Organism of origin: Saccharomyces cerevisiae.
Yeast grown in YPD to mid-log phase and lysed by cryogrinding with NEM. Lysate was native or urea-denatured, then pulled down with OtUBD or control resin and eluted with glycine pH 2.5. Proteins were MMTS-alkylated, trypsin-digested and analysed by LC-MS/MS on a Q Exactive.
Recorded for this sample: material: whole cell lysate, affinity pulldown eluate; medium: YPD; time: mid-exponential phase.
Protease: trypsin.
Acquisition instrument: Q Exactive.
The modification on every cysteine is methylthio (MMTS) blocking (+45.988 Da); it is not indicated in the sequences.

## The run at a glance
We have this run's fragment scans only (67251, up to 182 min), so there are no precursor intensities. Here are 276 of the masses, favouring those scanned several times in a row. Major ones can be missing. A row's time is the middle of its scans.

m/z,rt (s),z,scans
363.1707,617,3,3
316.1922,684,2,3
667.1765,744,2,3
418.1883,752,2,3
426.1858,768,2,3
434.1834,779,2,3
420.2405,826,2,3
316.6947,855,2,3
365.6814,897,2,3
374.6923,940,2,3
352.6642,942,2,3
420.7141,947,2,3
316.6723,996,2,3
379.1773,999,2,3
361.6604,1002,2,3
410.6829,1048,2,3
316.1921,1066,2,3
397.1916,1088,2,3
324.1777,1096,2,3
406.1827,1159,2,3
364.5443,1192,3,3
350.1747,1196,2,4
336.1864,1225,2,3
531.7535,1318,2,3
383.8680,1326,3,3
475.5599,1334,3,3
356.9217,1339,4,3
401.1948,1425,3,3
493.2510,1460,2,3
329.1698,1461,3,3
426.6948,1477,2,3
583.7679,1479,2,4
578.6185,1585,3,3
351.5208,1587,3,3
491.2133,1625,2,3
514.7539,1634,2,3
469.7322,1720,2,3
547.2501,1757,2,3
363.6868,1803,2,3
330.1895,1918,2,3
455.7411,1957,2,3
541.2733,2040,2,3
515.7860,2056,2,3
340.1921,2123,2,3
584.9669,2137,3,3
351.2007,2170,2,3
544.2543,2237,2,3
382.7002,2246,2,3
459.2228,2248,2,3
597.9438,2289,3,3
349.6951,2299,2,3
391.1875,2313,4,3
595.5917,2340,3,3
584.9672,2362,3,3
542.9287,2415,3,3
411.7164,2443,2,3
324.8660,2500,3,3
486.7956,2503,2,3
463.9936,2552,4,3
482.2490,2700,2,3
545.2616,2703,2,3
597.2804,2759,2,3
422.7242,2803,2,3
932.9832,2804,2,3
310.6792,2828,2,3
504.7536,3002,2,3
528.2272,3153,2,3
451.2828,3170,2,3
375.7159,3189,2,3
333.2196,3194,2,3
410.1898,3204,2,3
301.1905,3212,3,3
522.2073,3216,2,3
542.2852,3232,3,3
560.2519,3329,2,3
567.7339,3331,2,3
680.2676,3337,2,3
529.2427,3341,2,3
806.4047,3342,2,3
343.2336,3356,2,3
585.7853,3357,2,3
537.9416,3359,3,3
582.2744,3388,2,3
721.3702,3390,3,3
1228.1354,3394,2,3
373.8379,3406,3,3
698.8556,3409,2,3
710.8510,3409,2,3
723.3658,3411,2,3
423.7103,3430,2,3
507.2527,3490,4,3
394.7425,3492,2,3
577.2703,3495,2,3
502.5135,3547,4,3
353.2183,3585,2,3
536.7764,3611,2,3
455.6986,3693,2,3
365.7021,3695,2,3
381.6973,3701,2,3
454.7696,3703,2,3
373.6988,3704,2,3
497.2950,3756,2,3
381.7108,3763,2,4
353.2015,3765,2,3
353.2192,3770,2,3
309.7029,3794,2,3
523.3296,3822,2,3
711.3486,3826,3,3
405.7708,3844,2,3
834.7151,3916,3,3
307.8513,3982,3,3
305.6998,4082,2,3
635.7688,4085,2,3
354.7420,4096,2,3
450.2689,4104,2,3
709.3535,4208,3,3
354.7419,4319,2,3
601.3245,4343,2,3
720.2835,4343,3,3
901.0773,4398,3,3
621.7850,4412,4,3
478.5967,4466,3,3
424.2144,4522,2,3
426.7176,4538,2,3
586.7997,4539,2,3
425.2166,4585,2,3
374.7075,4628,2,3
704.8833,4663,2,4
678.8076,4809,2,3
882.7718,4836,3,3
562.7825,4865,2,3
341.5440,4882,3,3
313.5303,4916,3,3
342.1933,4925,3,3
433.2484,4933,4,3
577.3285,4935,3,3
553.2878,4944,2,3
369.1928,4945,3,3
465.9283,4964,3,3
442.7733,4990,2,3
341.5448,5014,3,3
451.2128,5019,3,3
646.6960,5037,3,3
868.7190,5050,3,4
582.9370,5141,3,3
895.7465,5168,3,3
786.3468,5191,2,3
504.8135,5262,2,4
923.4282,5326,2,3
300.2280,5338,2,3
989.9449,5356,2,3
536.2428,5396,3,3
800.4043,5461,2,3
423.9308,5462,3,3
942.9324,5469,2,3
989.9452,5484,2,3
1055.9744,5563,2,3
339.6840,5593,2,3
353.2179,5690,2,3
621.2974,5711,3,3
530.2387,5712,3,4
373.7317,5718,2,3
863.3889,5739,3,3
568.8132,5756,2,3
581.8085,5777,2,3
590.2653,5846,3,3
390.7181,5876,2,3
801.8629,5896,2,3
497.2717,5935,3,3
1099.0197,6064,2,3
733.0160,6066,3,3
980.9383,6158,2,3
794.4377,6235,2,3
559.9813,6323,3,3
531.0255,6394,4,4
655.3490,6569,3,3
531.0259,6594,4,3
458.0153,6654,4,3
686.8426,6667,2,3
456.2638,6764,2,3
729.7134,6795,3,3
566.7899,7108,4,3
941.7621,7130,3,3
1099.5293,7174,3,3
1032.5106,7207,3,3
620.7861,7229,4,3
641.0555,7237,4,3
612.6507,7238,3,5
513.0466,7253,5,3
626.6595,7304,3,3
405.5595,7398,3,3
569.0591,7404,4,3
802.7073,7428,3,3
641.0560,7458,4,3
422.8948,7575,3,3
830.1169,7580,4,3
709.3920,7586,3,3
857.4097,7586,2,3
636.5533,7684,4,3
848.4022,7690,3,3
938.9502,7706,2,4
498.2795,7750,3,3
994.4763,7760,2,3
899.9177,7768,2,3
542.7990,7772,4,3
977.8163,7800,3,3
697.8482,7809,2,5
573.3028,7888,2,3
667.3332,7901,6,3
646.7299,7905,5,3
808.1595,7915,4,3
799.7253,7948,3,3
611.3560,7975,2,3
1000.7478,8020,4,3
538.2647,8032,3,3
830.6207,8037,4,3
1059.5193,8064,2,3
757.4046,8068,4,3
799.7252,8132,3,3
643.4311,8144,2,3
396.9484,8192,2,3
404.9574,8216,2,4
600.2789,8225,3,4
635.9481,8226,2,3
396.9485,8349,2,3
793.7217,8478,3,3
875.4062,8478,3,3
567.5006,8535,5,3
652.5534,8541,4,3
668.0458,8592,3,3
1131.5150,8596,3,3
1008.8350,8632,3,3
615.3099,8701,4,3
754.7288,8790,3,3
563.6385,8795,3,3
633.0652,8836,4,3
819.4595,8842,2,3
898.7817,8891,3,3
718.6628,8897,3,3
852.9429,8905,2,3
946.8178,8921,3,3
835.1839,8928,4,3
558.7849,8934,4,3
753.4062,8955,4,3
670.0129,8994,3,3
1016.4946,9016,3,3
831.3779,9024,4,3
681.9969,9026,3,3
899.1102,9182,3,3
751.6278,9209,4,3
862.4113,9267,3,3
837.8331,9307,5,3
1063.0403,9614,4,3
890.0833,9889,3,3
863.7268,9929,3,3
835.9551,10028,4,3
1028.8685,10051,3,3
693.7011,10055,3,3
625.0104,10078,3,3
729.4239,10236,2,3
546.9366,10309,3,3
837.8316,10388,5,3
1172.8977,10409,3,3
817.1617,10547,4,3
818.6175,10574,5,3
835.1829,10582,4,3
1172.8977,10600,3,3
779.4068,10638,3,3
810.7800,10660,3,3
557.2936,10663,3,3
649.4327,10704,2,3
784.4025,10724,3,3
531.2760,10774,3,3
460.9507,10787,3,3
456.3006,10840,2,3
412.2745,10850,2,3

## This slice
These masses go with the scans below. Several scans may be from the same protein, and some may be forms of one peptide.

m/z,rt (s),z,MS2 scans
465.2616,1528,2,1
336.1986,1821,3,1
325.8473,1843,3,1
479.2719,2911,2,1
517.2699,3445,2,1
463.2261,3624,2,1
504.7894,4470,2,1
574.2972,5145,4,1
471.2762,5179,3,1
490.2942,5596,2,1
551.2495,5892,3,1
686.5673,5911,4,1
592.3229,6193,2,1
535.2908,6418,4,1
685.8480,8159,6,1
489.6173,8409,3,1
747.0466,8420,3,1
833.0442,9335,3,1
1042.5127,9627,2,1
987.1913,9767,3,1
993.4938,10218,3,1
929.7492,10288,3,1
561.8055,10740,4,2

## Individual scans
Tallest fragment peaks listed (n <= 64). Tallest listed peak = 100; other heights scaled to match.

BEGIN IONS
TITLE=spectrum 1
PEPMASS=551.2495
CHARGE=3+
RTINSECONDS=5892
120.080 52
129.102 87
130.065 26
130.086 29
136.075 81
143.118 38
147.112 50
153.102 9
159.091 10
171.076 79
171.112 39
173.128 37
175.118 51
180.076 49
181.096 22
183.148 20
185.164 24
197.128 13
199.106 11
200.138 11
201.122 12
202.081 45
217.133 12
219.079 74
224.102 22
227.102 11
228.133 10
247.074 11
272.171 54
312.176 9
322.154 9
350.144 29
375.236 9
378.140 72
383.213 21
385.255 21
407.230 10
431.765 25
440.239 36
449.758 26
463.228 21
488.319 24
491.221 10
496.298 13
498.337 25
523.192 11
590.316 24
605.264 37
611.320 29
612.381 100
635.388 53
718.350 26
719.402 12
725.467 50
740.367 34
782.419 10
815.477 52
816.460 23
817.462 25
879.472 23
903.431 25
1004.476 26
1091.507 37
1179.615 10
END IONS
Sequences that fit:
#1 DMSNLSTYEDLAHR 99%
Fragment annotation: {"immonium Y": 136.075, "a_2": 219.079, "y_1": 175.118, "y_9": 1091.507, "y_6": 740.367, "y_5": 611.320, "y_8": 1004.476, "y_7": 903.431, "y_3": 383.213, "y_4": 496.298, "b_2": 247.074, "y_2": 312.176}

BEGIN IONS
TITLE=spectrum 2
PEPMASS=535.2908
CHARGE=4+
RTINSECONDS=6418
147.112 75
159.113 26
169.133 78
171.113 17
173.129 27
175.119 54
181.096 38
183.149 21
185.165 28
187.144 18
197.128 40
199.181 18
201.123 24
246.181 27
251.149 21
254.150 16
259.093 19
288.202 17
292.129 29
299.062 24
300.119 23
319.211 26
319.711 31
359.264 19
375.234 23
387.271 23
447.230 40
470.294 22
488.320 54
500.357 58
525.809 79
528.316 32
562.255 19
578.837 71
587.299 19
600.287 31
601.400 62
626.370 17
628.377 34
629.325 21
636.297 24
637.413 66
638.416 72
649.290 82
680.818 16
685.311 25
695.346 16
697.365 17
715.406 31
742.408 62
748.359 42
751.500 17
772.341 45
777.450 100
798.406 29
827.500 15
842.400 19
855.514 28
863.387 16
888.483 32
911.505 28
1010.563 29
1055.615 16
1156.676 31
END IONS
Sequences that fit:
#1 GKDSTFASSVTGTLRPGDLVK selected as M+2 90%
Fragment annotation: {"y_1": 147.112, "y_11(2+)": 578.837, "y_15-17(2+)": 742.408, "y_10(2+)": 528.316, "y_14(2+)": 715.406, "y_11": 1156.676, "y_2": 246.181, "b_6": 636.297, "y_3": 359.264, "b_9-18": 863.387, "y_10": 1055.615}

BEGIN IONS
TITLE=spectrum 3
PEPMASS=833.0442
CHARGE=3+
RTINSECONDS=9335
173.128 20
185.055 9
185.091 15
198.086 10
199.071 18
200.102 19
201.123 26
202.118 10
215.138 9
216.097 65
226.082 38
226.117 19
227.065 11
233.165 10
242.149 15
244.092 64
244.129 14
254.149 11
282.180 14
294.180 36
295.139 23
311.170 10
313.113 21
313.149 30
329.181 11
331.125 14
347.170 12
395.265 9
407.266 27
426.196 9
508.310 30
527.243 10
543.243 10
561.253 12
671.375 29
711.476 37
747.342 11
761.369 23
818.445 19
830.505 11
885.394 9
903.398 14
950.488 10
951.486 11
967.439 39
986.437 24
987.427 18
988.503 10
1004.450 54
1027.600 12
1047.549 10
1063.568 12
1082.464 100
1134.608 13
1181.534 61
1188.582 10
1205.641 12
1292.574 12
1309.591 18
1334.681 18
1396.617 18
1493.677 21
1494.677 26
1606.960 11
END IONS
Sequences that fit:
#1 NESLDKSETPSQVDCFYTLFK 99%
Fragment annotation: {"y_8": 1082.464, "a_2": 216.097, "b_2": 244.092, "y_9": 1181.534, "b_9": 1004.450, "y_7": 967.439, "b_2-18": 226.082, "y_2": 294.180, "y_4": 508.310, "int PSQ": 313.149, "y_5": 671.375, "y_3": 407.266, "y_12 M+1": 1494.677, "int SL": 201.123, "b_9-18": 986.437, "int PSQ-18": 295.139, "b_3-18": 313.113, "y_12": 1493.677, "int SL-28": 173.128, "y_6": 818.445, "y_11": 1396.617, "y_10": 1309.591, "b_9-17": 987.427, "int PS": 185.091, "int DK": 244.129, "b_3": 331.125, "b_8": 903.398, "y_10-17": 1292.574, "b_2-17": 227.065, "y_12(2+)": 747.342, "int PSQVD": 527.243, "int TL": 215.138, "b_8-18": 885.394, "b_4-18": 426.196}

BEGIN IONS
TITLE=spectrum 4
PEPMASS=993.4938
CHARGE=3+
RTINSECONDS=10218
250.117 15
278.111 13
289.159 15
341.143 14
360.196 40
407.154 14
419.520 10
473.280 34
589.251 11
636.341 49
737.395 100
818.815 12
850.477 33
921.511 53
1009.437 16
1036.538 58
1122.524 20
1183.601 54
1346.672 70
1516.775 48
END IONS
Sequences that fit:
#1 NYESLSSLDPENIGLYFDALTYIANR 90%
Fragment annotation: {"y_6": 737.395, "y_11": 1346.672, "y_9": 1036.538, "y_10": 1183.601, "y_8": 921.511, "y_5": 636.341, "y_13": 1516.775, "y_3": 360.196, "y_4": 473.280, "y_7": 850.477, "b_9": 1009.437, "a_2": 250.117, "y_2": 289.159, "int PEN": 341.143, "b_3": 407.154, "b_2": 278.111, "b_5-18": 589.251}

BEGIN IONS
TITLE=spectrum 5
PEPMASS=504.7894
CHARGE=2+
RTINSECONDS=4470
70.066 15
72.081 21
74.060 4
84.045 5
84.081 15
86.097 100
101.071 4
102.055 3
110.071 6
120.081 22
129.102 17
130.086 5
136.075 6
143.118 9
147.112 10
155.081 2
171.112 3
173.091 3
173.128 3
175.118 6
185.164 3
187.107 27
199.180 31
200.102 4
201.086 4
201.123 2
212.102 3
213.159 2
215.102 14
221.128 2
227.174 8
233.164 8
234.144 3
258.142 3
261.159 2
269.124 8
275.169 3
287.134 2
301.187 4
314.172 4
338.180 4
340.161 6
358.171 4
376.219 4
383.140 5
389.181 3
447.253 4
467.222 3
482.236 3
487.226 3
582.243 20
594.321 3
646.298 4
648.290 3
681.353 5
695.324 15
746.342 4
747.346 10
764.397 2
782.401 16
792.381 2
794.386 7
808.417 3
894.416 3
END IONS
Sequences that fit:
#1 LLTSFATQK 99%
Fragment annotation: {"immonium L/I": 86.097, "a_2": 199.180, "immonium F": 120.081, "y_1-18": 129.102, "y_7": 782.401, "immonium K-17": 84.081, "y_1": 147.112, "b_2": 227.174, "y_6": 681.353, "y_1-17": 130.086, "immonium Q-17": 84.045, "immonium T": 74.060, "y_3": 376.219, "immonium Q": 101.071, "y_4": 447.253, "y_5": 594.321, "int AT": 173.091, "y_2-17": 258.142, "y_2": 275.169, "y_7-18": 764.397, "int AT-18": 155.081}

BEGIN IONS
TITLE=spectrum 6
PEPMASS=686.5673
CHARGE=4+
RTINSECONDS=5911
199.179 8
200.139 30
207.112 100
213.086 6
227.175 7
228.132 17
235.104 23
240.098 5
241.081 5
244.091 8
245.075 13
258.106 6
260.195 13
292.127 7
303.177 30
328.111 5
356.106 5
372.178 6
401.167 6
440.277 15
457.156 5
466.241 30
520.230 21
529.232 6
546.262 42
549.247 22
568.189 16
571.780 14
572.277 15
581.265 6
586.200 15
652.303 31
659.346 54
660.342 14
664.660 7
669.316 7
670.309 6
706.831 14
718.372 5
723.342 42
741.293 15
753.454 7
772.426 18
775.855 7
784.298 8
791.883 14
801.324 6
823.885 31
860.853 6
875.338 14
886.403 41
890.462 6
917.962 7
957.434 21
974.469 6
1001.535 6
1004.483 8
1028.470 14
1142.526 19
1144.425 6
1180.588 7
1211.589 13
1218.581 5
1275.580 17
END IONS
Sequences that fit:
#1 AYQEDETFLPHHGPSM(+15.99)DLLNEQR 90%
Fragment annotation: {"a_2": 207.112, "y_5": 659.346, "y_4": 546.262, "y_14(2+)": 823.885, "y_2": 303.177, "b_2": 235.104, "y_6": 772.426, "y_11": 1275.580, "y_14-64(2+)": 791.883, "y_12(2+)": 706.831, "y_17(2+)": 1004.483, "int PHH": 372.178, "y_4-17": 529.232, "y_10": 1218.581}

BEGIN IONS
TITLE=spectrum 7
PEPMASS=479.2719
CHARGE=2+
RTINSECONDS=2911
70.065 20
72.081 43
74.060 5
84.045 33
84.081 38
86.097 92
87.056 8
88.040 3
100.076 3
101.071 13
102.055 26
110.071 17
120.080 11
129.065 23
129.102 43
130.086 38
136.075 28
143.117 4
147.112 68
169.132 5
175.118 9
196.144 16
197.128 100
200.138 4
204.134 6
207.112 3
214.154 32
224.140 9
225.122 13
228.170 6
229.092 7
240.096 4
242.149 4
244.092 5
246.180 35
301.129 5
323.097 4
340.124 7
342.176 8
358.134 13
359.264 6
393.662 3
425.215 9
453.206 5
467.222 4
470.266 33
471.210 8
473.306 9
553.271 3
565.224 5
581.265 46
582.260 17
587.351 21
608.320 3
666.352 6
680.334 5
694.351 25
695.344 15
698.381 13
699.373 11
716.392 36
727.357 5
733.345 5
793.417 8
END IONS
Sequences that fit:
#1 QIENNIVK 99%
Fragment annotation: {"immonium L/I": 86.097, "y_1": 147.112, "b_5-18": 581.265, "immonium V": 72.081, "y_1-18": 129.102, "y_1-17": 130.086, "immonium K-17": 84.081, "y_6": 716.392, "y_2": 246.180, "immonium E-18": 84.045, "precursor-18(2+)": 470.266, "a_2": 214.154, "immonium E": 102.055, "b_6-18": 694.351, "y_5": 587.351, "b_2-17": 225.122, "a_1": 101.071, "y_6-18": 698.381, "int ENN": 358.134, "b_2-18": 224.140, "y_4": 473.306, "b_7-18": 793.417, "int NNI": 342.176, "immonium N": 87.056, "int ENN-18": 340.124, "int NN": 229.092, "y_3": 359.264, "y_2-18": 228.170, "int EN": 244.092, "b_2": 242.149, "b_4-18": 467.222}

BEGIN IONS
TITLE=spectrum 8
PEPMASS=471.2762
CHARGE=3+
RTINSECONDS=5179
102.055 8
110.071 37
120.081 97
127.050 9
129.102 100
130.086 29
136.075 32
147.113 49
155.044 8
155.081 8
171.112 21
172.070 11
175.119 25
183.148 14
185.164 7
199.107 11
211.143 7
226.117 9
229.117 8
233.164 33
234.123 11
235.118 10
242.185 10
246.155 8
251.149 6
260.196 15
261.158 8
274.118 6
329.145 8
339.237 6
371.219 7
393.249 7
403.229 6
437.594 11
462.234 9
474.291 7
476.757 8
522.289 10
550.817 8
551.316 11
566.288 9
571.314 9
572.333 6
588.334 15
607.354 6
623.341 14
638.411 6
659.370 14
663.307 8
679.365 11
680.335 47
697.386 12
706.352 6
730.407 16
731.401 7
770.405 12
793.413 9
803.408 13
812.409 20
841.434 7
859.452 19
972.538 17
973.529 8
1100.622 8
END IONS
Sequences that fit:
#1 TPLKIEAANDVIK 99%
Fragment annotation: {"y_1-18": 129.102, "y_1": 147.113, "y_1-17": 130.086, "a_2": 171.112, "y_8": 859.452, "y_9": 972.538, "y_7": 730.407, "y_2": 260.196, "y_5": 588.334, "y_6": 659.370, "b_2": 199.107, "y_12(3+)": 437.594, "y_2-18": 242.185, "immonium E": 102.055, "y_10(2+)": 550.817, "y_10": 1100.622, "int NDV": 329.145, "y_4": 474.291, "y_8-18": 841.434, "y_11(2+)": 607.354, "int PLK": 339.237}
Likely interfering peptide: FLNYIDR, 2+, precursor 470.75. Ions: y_1 175.119, b_2 261.158, y_3 403.229, y_4 566.288, y_5 680.335, y_6 793.413

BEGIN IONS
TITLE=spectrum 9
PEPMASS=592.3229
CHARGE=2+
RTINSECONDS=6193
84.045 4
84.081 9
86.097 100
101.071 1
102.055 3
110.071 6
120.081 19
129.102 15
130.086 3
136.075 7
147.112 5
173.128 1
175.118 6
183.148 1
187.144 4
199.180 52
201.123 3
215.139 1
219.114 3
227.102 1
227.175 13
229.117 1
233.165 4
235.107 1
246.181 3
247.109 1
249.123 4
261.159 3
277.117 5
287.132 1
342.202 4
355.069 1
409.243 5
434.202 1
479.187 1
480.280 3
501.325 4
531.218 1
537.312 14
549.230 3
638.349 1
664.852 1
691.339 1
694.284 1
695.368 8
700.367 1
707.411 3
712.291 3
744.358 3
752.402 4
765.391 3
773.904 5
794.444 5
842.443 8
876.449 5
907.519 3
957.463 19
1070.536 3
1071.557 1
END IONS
Sequences that fit:
#1 IIDFGSAAYVK 99%
Fragment annotation: {"immonium L/I": 86.097, "a_2": 199.180, "y_9": 957.463, "immonium F": 120.081, "y_1-18": 129.102, "b_2": 227.175, "immonium K-17": 84.081, "y_7": 695.368, "y_8": 842.443, "immonium Y": 136.075, "y_1": 147.112, "y_3": 409.243, "b_3": 342.202, "y_4": 480.280, "y_2": 246.181, "y_1-17": 130.086, "int ID-28": 201.123, "int AY": 235.107, "int ID": 229.117, "y_6": 638.349, "int GSAA": 287.132}

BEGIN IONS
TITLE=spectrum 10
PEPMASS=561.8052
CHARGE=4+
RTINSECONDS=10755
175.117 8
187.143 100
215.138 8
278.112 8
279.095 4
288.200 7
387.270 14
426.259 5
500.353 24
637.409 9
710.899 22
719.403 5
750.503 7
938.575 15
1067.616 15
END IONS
Sequences that fit: no peptide assigned

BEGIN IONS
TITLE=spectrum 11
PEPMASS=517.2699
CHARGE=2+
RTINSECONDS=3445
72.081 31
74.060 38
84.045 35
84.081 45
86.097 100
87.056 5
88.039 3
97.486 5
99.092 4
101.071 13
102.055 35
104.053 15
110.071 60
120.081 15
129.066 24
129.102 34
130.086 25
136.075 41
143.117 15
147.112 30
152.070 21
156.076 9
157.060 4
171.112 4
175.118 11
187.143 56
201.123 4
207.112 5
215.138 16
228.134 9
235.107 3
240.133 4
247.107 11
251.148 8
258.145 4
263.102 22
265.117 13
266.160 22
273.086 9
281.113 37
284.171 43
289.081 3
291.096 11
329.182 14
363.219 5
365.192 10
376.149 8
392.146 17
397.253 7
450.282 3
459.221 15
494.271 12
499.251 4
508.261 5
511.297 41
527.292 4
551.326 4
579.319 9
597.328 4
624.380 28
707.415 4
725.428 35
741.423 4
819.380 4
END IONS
Sequences that fit: none found

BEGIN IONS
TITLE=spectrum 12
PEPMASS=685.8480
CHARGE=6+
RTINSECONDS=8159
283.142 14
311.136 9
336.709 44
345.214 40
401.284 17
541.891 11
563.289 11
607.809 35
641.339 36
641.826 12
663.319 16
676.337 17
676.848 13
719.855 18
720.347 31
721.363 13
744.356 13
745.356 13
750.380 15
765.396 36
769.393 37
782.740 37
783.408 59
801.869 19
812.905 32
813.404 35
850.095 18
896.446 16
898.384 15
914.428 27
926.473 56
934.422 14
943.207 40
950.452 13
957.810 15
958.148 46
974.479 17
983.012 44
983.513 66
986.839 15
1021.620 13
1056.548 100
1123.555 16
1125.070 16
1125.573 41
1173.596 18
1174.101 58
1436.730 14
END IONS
Sequences that fit:
#1 ILLNSNEQTHSPLDAEPHFINLSVSHYYTDRDIIR selected as M+2 65%
#2 ILLNSN(+0.98)EQTHSPLDAEPHFINLSVSHYYTDRDIIR selected as M+1 10%
#3 ILLN(+0.98)SNEQTHSPLDAEPHFINLSVSHYYTDRDIIR selected as M+1 10%
#4 something unlisted 15%
Fragment annotation for the leading candidate: {"y_17(2+)": 1056.548, "y_16(2+) M+1": 983.513, "y_19(2+) M+1": 1174.101, "y_15(2+)": 926.473, "y_24(3+) M+1": 958.148, "y_5(2+)": 336.709, "y_16(2+)": 983.012, "y_18(2+) M+1": 1125.573, "y_12(2+)": 769.393, "y_19(3+)": 782.740, "y_13(2+) M+1": 813.404, "y_9(2+)": 607.809, "y_13(2+)": 812.905, "y_11(2+)": 719.855, "y_19(2+)": 1173.596, "y_3": 401.284, "y_10(2+)": 676.337, "y_18(2+)": 1125.070, "y_18(3+)": 750.380, "y_25(3+)": 986.839, "y_24(3+)": 957.810}

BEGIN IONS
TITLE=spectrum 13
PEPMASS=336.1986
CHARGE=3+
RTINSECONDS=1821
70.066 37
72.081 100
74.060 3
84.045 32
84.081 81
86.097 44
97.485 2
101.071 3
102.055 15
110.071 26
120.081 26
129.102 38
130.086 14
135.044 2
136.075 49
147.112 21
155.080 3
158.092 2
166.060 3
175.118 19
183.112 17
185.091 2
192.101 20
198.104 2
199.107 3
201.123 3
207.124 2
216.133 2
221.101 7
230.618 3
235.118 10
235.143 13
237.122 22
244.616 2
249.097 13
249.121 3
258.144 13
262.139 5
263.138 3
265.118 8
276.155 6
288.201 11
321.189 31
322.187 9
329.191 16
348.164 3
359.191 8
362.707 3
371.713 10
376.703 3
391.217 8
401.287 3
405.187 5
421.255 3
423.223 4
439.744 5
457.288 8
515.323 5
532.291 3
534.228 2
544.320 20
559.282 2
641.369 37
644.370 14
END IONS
Sequences that fit:
#1 KPHENILR 99%
Fragment annotation: {"immonium K-17": 84.081, "immonium L/I": 86.097, "immonium P": 70.066, "immonium E-18": 84.045, "immonium H": 110.071, "y_1": 175.118, "immonium E": 102.055, "y_5": 644.370, "y_2": 288.201, "y_6(2+)": 391.217, "y_7(2+)": 439.744, "y_4": 515.323, "y_3": 401.287, "y_1-17": 158.092}

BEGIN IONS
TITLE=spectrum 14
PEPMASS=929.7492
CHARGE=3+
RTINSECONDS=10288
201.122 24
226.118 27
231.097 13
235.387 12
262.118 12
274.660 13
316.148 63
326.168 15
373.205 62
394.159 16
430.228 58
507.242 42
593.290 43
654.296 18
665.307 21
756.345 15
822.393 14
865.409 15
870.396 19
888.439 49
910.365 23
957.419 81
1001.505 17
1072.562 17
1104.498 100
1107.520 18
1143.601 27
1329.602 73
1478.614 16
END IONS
Sequences that fit:
#1 SLDLFNFLTEECPQFSNYYGPEK 99%
Fragment annotation: {"y_9": 1104.498, "y_8": 957.419, "y_11": 1329.602, "b_3": 316.148, "y_3": 373.205, "y_4": 430.228, "y_5": 593.290, "int PQ": 226.118, "b_2": 201.122, "y_15-18(2+)": 910.365, "y_11(2+)": 665.307, "y_7": 870.396, "y_12": 1478.614, "y_6": 756.345, "int TE": 231.097, "int FN": 262.118}

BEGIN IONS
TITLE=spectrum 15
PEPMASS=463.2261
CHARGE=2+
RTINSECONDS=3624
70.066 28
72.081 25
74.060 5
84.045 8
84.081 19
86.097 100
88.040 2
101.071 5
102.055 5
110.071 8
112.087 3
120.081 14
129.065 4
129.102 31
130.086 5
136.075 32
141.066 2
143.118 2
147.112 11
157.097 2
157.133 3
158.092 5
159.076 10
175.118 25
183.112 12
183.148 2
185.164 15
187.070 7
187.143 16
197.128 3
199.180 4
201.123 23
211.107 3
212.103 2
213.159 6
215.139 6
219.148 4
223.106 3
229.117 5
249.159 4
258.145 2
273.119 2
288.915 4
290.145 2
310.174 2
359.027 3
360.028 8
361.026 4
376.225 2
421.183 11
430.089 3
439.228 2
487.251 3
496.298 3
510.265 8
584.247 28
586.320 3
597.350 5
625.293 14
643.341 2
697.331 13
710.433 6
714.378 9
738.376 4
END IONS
Sequences that fit:
#1 EVIYMDR 99%
Fragment annotation: {"immonium L/I": 86.097, "immonium Y": 136.075, "y_4": 584.247, "immonium V": 72.081, "y_1": 175.118, "a_2": 201.123, "int VI-28": 185.164, "y_5": 697.331, "y_3": 421.183, "immonium E-18": 84.045, "int VI": 213.159, "b_2": 229.117, "a_1": 102.055, "y_1-17": 158.092, "b_4-18": 487.251, "b_2-18": 211.107, "immonium R-17": 112.087, "y_2-17": 273.119, "y_2": 290.145, "immonium D": 88.040}

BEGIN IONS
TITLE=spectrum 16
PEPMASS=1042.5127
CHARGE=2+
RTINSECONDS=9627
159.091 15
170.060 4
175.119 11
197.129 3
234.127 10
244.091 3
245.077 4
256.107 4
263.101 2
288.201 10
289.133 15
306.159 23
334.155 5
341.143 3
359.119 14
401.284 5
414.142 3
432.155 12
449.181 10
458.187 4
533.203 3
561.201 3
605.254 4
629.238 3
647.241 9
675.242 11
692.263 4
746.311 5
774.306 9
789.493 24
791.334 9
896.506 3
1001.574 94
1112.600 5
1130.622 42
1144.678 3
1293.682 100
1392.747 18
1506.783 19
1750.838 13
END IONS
Sequences that fit:
#1 WFDENVYEPDQFLILR 99%
Fragment annotation: {"y_10": 1293.682, "y_8": 1001.574, "y_9": 1130.622, "y_6": 789.493, "a_2": 306.159, "y_12": 1506.783, "y_11": 1392.747, "immonium W": 159.091, "int DEN": 359.119, "y_14": 1750.838, "y_1": 175.119, "b_5-17": 675.242, "b_3": 449.181, "y_2": 288.201, "b_6-17": 774.306, "b_6": 791.334, "y_9-18": 1112.600, "b_2": 334.155, "y_3": 401.284, "b_5": 692.263, "int DE": 245.077, "int DENV": 458.187, "int EN": 244.091, "int PDQ": 341.143, "int FD": 263.101}

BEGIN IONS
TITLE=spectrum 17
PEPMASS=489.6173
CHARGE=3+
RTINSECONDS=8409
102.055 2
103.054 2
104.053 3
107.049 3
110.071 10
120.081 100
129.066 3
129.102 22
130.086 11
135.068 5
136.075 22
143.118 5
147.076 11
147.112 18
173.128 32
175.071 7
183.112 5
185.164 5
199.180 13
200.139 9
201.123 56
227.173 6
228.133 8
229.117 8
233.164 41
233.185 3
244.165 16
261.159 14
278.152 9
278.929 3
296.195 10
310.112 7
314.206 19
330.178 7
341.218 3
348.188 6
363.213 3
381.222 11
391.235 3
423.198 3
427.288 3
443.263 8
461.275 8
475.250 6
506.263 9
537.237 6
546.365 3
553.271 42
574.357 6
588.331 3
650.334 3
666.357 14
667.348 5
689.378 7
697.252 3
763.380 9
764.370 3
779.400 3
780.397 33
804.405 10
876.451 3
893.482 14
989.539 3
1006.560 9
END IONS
Sequences that fit:
#1 FLSLLINIGDHPK 99%
Fragment annotation: {"immonium F": 120.081, "int LS": 201.123, "y_5": 553.271, "a_2": 233.164, "y_7": 780.397, "int LS-28": 173.128, "y_1-18": 129.102, "int LSL": 314.206, "y_1": 147.112, "y_2": 244.165, "y_6": 666.357, "b_2": 261.159, "y_8": 893.482, "int LL-28": 199.180, "y_3": 381.222, "y_1-17": 130.086, "int LSL-18": 296.195, "immonium H": 110.071, "y_9": 1006.560, "int IN-28": 200.139, "b_4-18": 443.263, "b_4": 461.275, "int IN": 228.133, "int GDH": 310.112, "b_3-18": 330.178, "int LL": 227.173, "b_3": 348.188, "b_5": 574.357, "int LS-18": 183.112, "y_8-17": 876.451, "int LSLL": 427.288, "int IGDH": 423.198, "y_3-18": 363.213, "a_5": 546.365, "int LIN": 341.218, "y_9-17": 989.539}

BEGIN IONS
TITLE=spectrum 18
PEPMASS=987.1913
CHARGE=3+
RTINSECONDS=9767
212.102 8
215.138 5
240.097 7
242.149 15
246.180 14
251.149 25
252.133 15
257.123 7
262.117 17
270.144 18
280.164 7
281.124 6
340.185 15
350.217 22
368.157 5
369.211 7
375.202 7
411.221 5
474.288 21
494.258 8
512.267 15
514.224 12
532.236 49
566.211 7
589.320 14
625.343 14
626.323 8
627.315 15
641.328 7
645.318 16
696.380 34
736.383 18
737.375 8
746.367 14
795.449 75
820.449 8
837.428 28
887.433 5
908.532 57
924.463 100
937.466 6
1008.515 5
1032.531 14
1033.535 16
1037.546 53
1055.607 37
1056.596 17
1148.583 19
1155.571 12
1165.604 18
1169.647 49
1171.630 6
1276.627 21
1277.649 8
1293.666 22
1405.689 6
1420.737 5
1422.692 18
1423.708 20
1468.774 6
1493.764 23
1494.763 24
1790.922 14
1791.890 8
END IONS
Sequences that fit:
#1 IHVFQAVIFNPSLAEQQISTFDDIVK 99%
Fragment annotation: {"y_8": 924.463, "b_7": 795.449, "b_8": 908.532, "y_9": 1037.546, "b_10": 1169.647, "b_9": 1055.607, "b_6": 696.380, "y_7": 837.428, "b_2": 251.149, "b_3": 350.217, "y_11": 1293.666, "y_4": 474.288, "y_11-17": 1276.627, "y_10-17": 1148.583, "y_6": 736.383, "y_10": 1165.604, "y_12": 1422.692, "int FN": 262.117, "int QI": 242.149, "b_6-17(2+)": 340.185, "y_2": 246.180, "b_5": 625.343, "y_16": 1790.922, "y_5": 589.320, "int NP": 212.102, "int PSLA": 369.211, "int QQ": 257.123, "int VFQ": 375.202, "y_12-17": 1405.689}

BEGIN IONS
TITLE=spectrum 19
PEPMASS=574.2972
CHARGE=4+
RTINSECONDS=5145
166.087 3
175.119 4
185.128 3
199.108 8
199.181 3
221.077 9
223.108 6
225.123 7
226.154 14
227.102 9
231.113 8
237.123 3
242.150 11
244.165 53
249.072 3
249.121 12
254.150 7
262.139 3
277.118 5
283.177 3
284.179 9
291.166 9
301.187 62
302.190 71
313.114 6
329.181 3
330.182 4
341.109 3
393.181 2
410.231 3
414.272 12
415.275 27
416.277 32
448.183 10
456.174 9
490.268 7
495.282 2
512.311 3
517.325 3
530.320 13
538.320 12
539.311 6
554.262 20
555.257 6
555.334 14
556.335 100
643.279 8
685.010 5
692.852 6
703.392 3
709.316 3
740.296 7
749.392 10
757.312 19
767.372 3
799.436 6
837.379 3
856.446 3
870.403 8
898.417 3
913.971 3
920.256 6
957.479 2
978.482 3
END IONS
Sequences that fit:
#1 IQPENDVITARPHLMATDSGK selected as M+1 80%
#2 something unlisted 20%
Fragment annotation: {"b_2": 242.150, "y_14(2+)": 749.392, "y_3": 291.166, "b_2-17": 225.123, "y_13(2+)": 692.852, "y_16(2+)": 856.446, "y_7": 709.316}

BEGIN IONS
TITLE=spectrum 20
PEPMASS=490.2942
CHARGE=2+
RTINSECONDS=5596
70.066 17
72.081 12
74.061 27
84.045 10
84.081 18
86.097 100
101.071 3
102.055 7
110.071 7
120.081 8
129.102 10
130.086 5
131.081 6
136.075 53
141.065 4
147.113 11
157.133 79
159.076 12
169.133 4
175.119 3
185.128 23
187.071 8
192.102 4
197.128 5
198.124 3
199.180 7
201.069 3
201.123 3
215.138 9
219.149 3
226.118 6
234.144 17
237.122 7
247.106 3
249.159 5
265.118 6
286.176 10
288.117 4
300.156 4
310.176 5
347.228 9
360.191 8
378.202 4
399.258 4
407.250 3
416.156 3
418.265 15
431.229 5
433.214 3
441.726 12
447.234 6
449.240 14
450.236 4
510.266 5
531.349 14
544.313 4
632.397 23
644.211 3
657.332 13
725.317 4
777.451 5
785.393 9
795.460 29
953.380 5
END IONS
Sequences that fit:
#1 ALYTIAISK 99%
Fragment annotation: {"immonium L/I": 86.097, "a_2": 157.133, "immonium Y": 136.075, "y_7": 795.460, "immonium T": 74.061, "y_6": 632.397, "b_2": 185.128, "immonium K-17": 84.081, "y_2": 234.144, "y_4": 418.265, "y_5": 531.349, "b_4": 449.240, "y_1": 147.113, "y_1-18": 129.102, "int TIA": 286.176, "int TI": 215.138, "y_3": 347.228, "int LYT-18": 360.191, "int YT-28": 237.122, "int YT": 265.118, "b_4-18": 431.229, "y_1-17": 130.086, "int TI-18": 197.128, "y_7-18": 777.451, "int LYT": 378.202, "b_5-18": 544.313, "int TIAI": 399.258, "int YT-18": 247.106, "y_4-17(2+)": 201.123}

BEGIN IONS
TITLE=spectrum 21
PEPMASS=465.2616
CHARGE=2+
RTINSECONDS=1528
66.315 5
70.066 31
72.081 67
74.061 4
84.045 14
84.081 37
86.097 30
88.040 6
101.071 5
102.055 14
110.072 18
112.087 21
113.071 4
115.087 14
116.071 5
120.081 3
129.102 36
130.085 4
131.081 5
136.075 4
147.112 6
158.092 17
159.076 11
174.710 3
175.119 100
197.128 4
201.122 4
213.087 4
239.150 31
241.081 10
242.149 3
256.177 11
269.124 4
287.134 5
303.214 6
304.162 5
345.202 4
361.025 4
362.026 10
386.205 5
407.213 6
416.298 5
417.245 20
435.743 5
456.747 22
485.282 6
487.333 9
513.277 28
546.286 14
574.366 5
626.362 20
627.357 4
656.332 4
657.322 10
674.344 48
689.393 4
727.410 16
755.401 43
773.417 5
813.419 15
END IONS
Sequences that fit:
#1 VRQELER 99%
Fragment annotation: {"y_1": 175.119, "immonium V": 72.081, "y_5": 674.344, "b_6": 755.401, "b_2-17": 239.150, "immonium L/I": 86.097, "b_4": 513.277, "precursor-17(2+)": 456.747, "immonium R-17": 112.087, "y_3": 417.245, "b_5": 626.362, "y_1-17": 158.092, "a_6": 727.410, "y_6-17": 813.419, "immonium E-18": 84.045, "y_4": 546.286, "immonium E": 102.055, "b_2": 256.177, "y_5-17": 657.322, "y_6-17(2+)": 407.213, "a_4": 485.282, "y_2-17": 287.134, "y_2": 304.162, "immonium Q": 101.071, "y_5-18": 656.332}

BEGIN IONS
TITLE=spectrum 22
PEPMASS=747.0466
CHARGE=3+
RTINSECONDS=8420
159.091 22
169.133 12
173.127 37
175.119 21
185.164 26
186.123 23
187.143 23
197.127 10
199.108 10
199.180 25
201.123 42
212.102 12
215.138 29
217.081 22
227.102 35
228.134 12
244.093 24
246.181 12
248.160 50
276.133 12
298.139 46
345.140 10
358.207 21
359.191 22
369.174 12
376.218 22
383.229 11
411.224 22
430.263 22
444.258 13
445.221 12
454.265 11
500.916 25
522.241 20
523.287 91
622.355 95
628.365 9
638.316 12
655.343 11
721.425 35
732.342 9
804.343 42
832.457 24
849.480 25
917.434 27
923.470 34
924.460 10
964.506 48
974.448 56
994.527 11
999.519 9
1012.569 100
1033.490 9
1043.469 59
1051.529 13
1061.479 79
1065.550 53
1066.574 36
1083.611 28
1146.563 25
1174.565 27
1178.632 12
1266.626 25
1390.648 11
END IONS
Sequences that fit:
#1 SSIRPNCLGSLTDQVVFQTK 99%
Fragment annotation: {"y_5": 622.355, "y_4": 523.287, "b_10": 1061.479, "b_10-18": 1043.469, "b_9": 974.448, "y_9": 1065.550, "y_2": 248.160, "y_8": 964.506, "b_7": 804.343, "int SI": 201.123, "int SI-28": 173.127, "y_6": 721.425, "b_17-18(2+)": 923.470, "int LT": 215.138, "b_8": 917.434, "b_11": 1174.565, "y_7": 849.480, "int DQ": 244.093, "y_7-17": 832.457, "int LT-28": 187.143, "y_3": 376.218, "y_3-17": 359.191, "int TD": 217.081, "y_3-18": 358.207, "b_10-18(2+)": 522.241, "b_4": 444.258, "b_12(2+)": 638.316, "int PN": 212.102, "y_10": 1178.632, "int QV": 228.134, "int FQ": 276.133, "b_13": 1390.648, "b_6": 655.343, "int LT-18": 197.127, "int TDQ": 345.140, "a_10": 1033.490}

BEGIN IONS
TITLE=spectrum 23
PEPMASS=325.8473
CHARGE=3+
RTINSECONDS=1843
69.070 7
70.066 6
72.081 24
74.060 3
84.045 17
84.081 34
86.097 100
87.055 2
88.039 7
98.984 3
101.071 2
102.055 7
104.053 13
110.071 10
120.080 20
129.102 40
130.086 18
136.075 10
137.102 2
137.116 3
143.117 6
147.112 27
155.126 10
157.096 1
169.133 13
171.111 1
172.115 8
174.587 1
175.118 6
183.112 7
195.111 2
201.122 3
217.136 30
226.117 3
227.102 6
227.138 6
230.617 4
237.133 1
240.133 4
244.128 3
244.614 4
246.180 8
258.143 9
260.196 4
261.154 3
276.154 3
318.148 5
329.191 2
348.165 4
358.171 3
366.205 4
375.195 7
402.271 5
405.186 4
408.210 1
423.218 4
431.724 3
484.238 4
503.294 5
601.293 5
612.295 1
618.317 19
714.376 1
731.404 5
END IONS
Sequences that fit:
#1 IMIDKNNK 99%
Fragment annotation: {"immonium L/I": 86.097, "y_1-18": 129.102, "immonium K-17": 84.081, "a_2": 217.136, "y_1": 147.112, "y_5": 618.317, "y_1-17": 130.086, "immonium M": 104.053, "y_3": 375.195, "immonium D": 88.039, "y_6": 731.404, "y_4": 503.294, "y_5-17": 601.293, "y_6(2+)": 366.205, "y_7(2+)": 431.724, "y_1(2+)": 74.060, "y_2-17": 244.128, "y_3-17": 358.171, "y_2": 261.154, "immonium N": 87.055, "y_6-17": 714.376}

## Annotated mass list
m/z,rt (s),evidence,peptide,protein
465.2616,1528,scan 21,VRQELER,UBP2
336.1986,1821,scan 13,KPHENILR,PSK1
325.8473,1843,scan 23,IMIDKNNK,PUB1
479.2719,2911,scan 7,QIENNIVK,PUB1
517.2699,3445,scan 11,unlabelled,-
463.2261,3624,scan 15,EVIYMDR,UBP2
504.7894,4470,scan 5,LLTSFATQK,GIP3
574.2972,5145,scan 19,IQPENDVITARPHLMATDSGK selected as M+1 (uncertain),"GIP3, if the peptide is right"
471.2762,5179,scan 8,TPLKIEAANDVIK,UBP2
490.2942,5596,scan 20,ALYTIAISK,UBP2
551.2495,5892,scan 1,DMSNLSTYEDLAHR,PSK1
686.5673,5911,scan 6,AYQEDETFLPHHGPSM(+15.99)DLLNEQR,PSK1
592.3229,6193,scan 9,IIDFGSAAYVK,PSK1
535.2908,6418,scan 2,GKDSTFASSVTGTLRPGDLVK selected as M+2,ARX1
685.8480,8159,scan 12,ILLNSNEQTHSPLDAEPHFINLSVSHYYTDRDIIR selected as M+2 (uncertain),UBP2
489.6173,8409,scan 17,FLSLLINIGDHPK,UBP2
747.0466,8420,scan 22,SSIRPNCLGSLTDQVVFQTK,UBP2
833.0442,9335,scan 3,NESLDKSETPSQVDCFYTLFK,UBP2
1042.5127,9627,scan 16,WFDENVYEPDQFLILR,UBP2
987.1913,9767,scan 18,IHVFQAVIFNPSLAEQQISTFDDIVK,UBP2
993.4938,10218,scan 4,NYESLSSLDPENIGLYFDALTYIANR,UBP2
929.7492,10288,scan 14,SLDLFNFLTEECPQFSNYYGPEK,UBP2
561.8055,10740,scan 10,unlabelled,-

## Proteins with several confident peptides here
- Scans 1, 6, 9 and 13: 4 peptides of Serine/threonine-protein kinase PSK1 (PSK1, P31374). These scans cover residues 313-335, 924-937, 1159-1166 and 1246-1256 of its 1356 residues.
- Scans 3, 4, 8, 12, 14, 15, 16, 17, 18, 20, 21 and 22: 12 peptides of Ubiquitin carboxyl-terminal hydrolase 2 (UBP2, Q01476). These scans cover residues 117-136, 150-175, 187-193, 276-296, 430-490, 624-632, 634-656, 685-700, 999-1011, 1074-1080 and 1142-1154 of its 1272 residues.
- Scans 7 and 23: 2 peptides of Nuclear and cytoplasmic polyadenylated RNA-binding protein PUB1 (PUB1, P32588). These scans cover residues 106-113 and 139-146 of its 453 residues.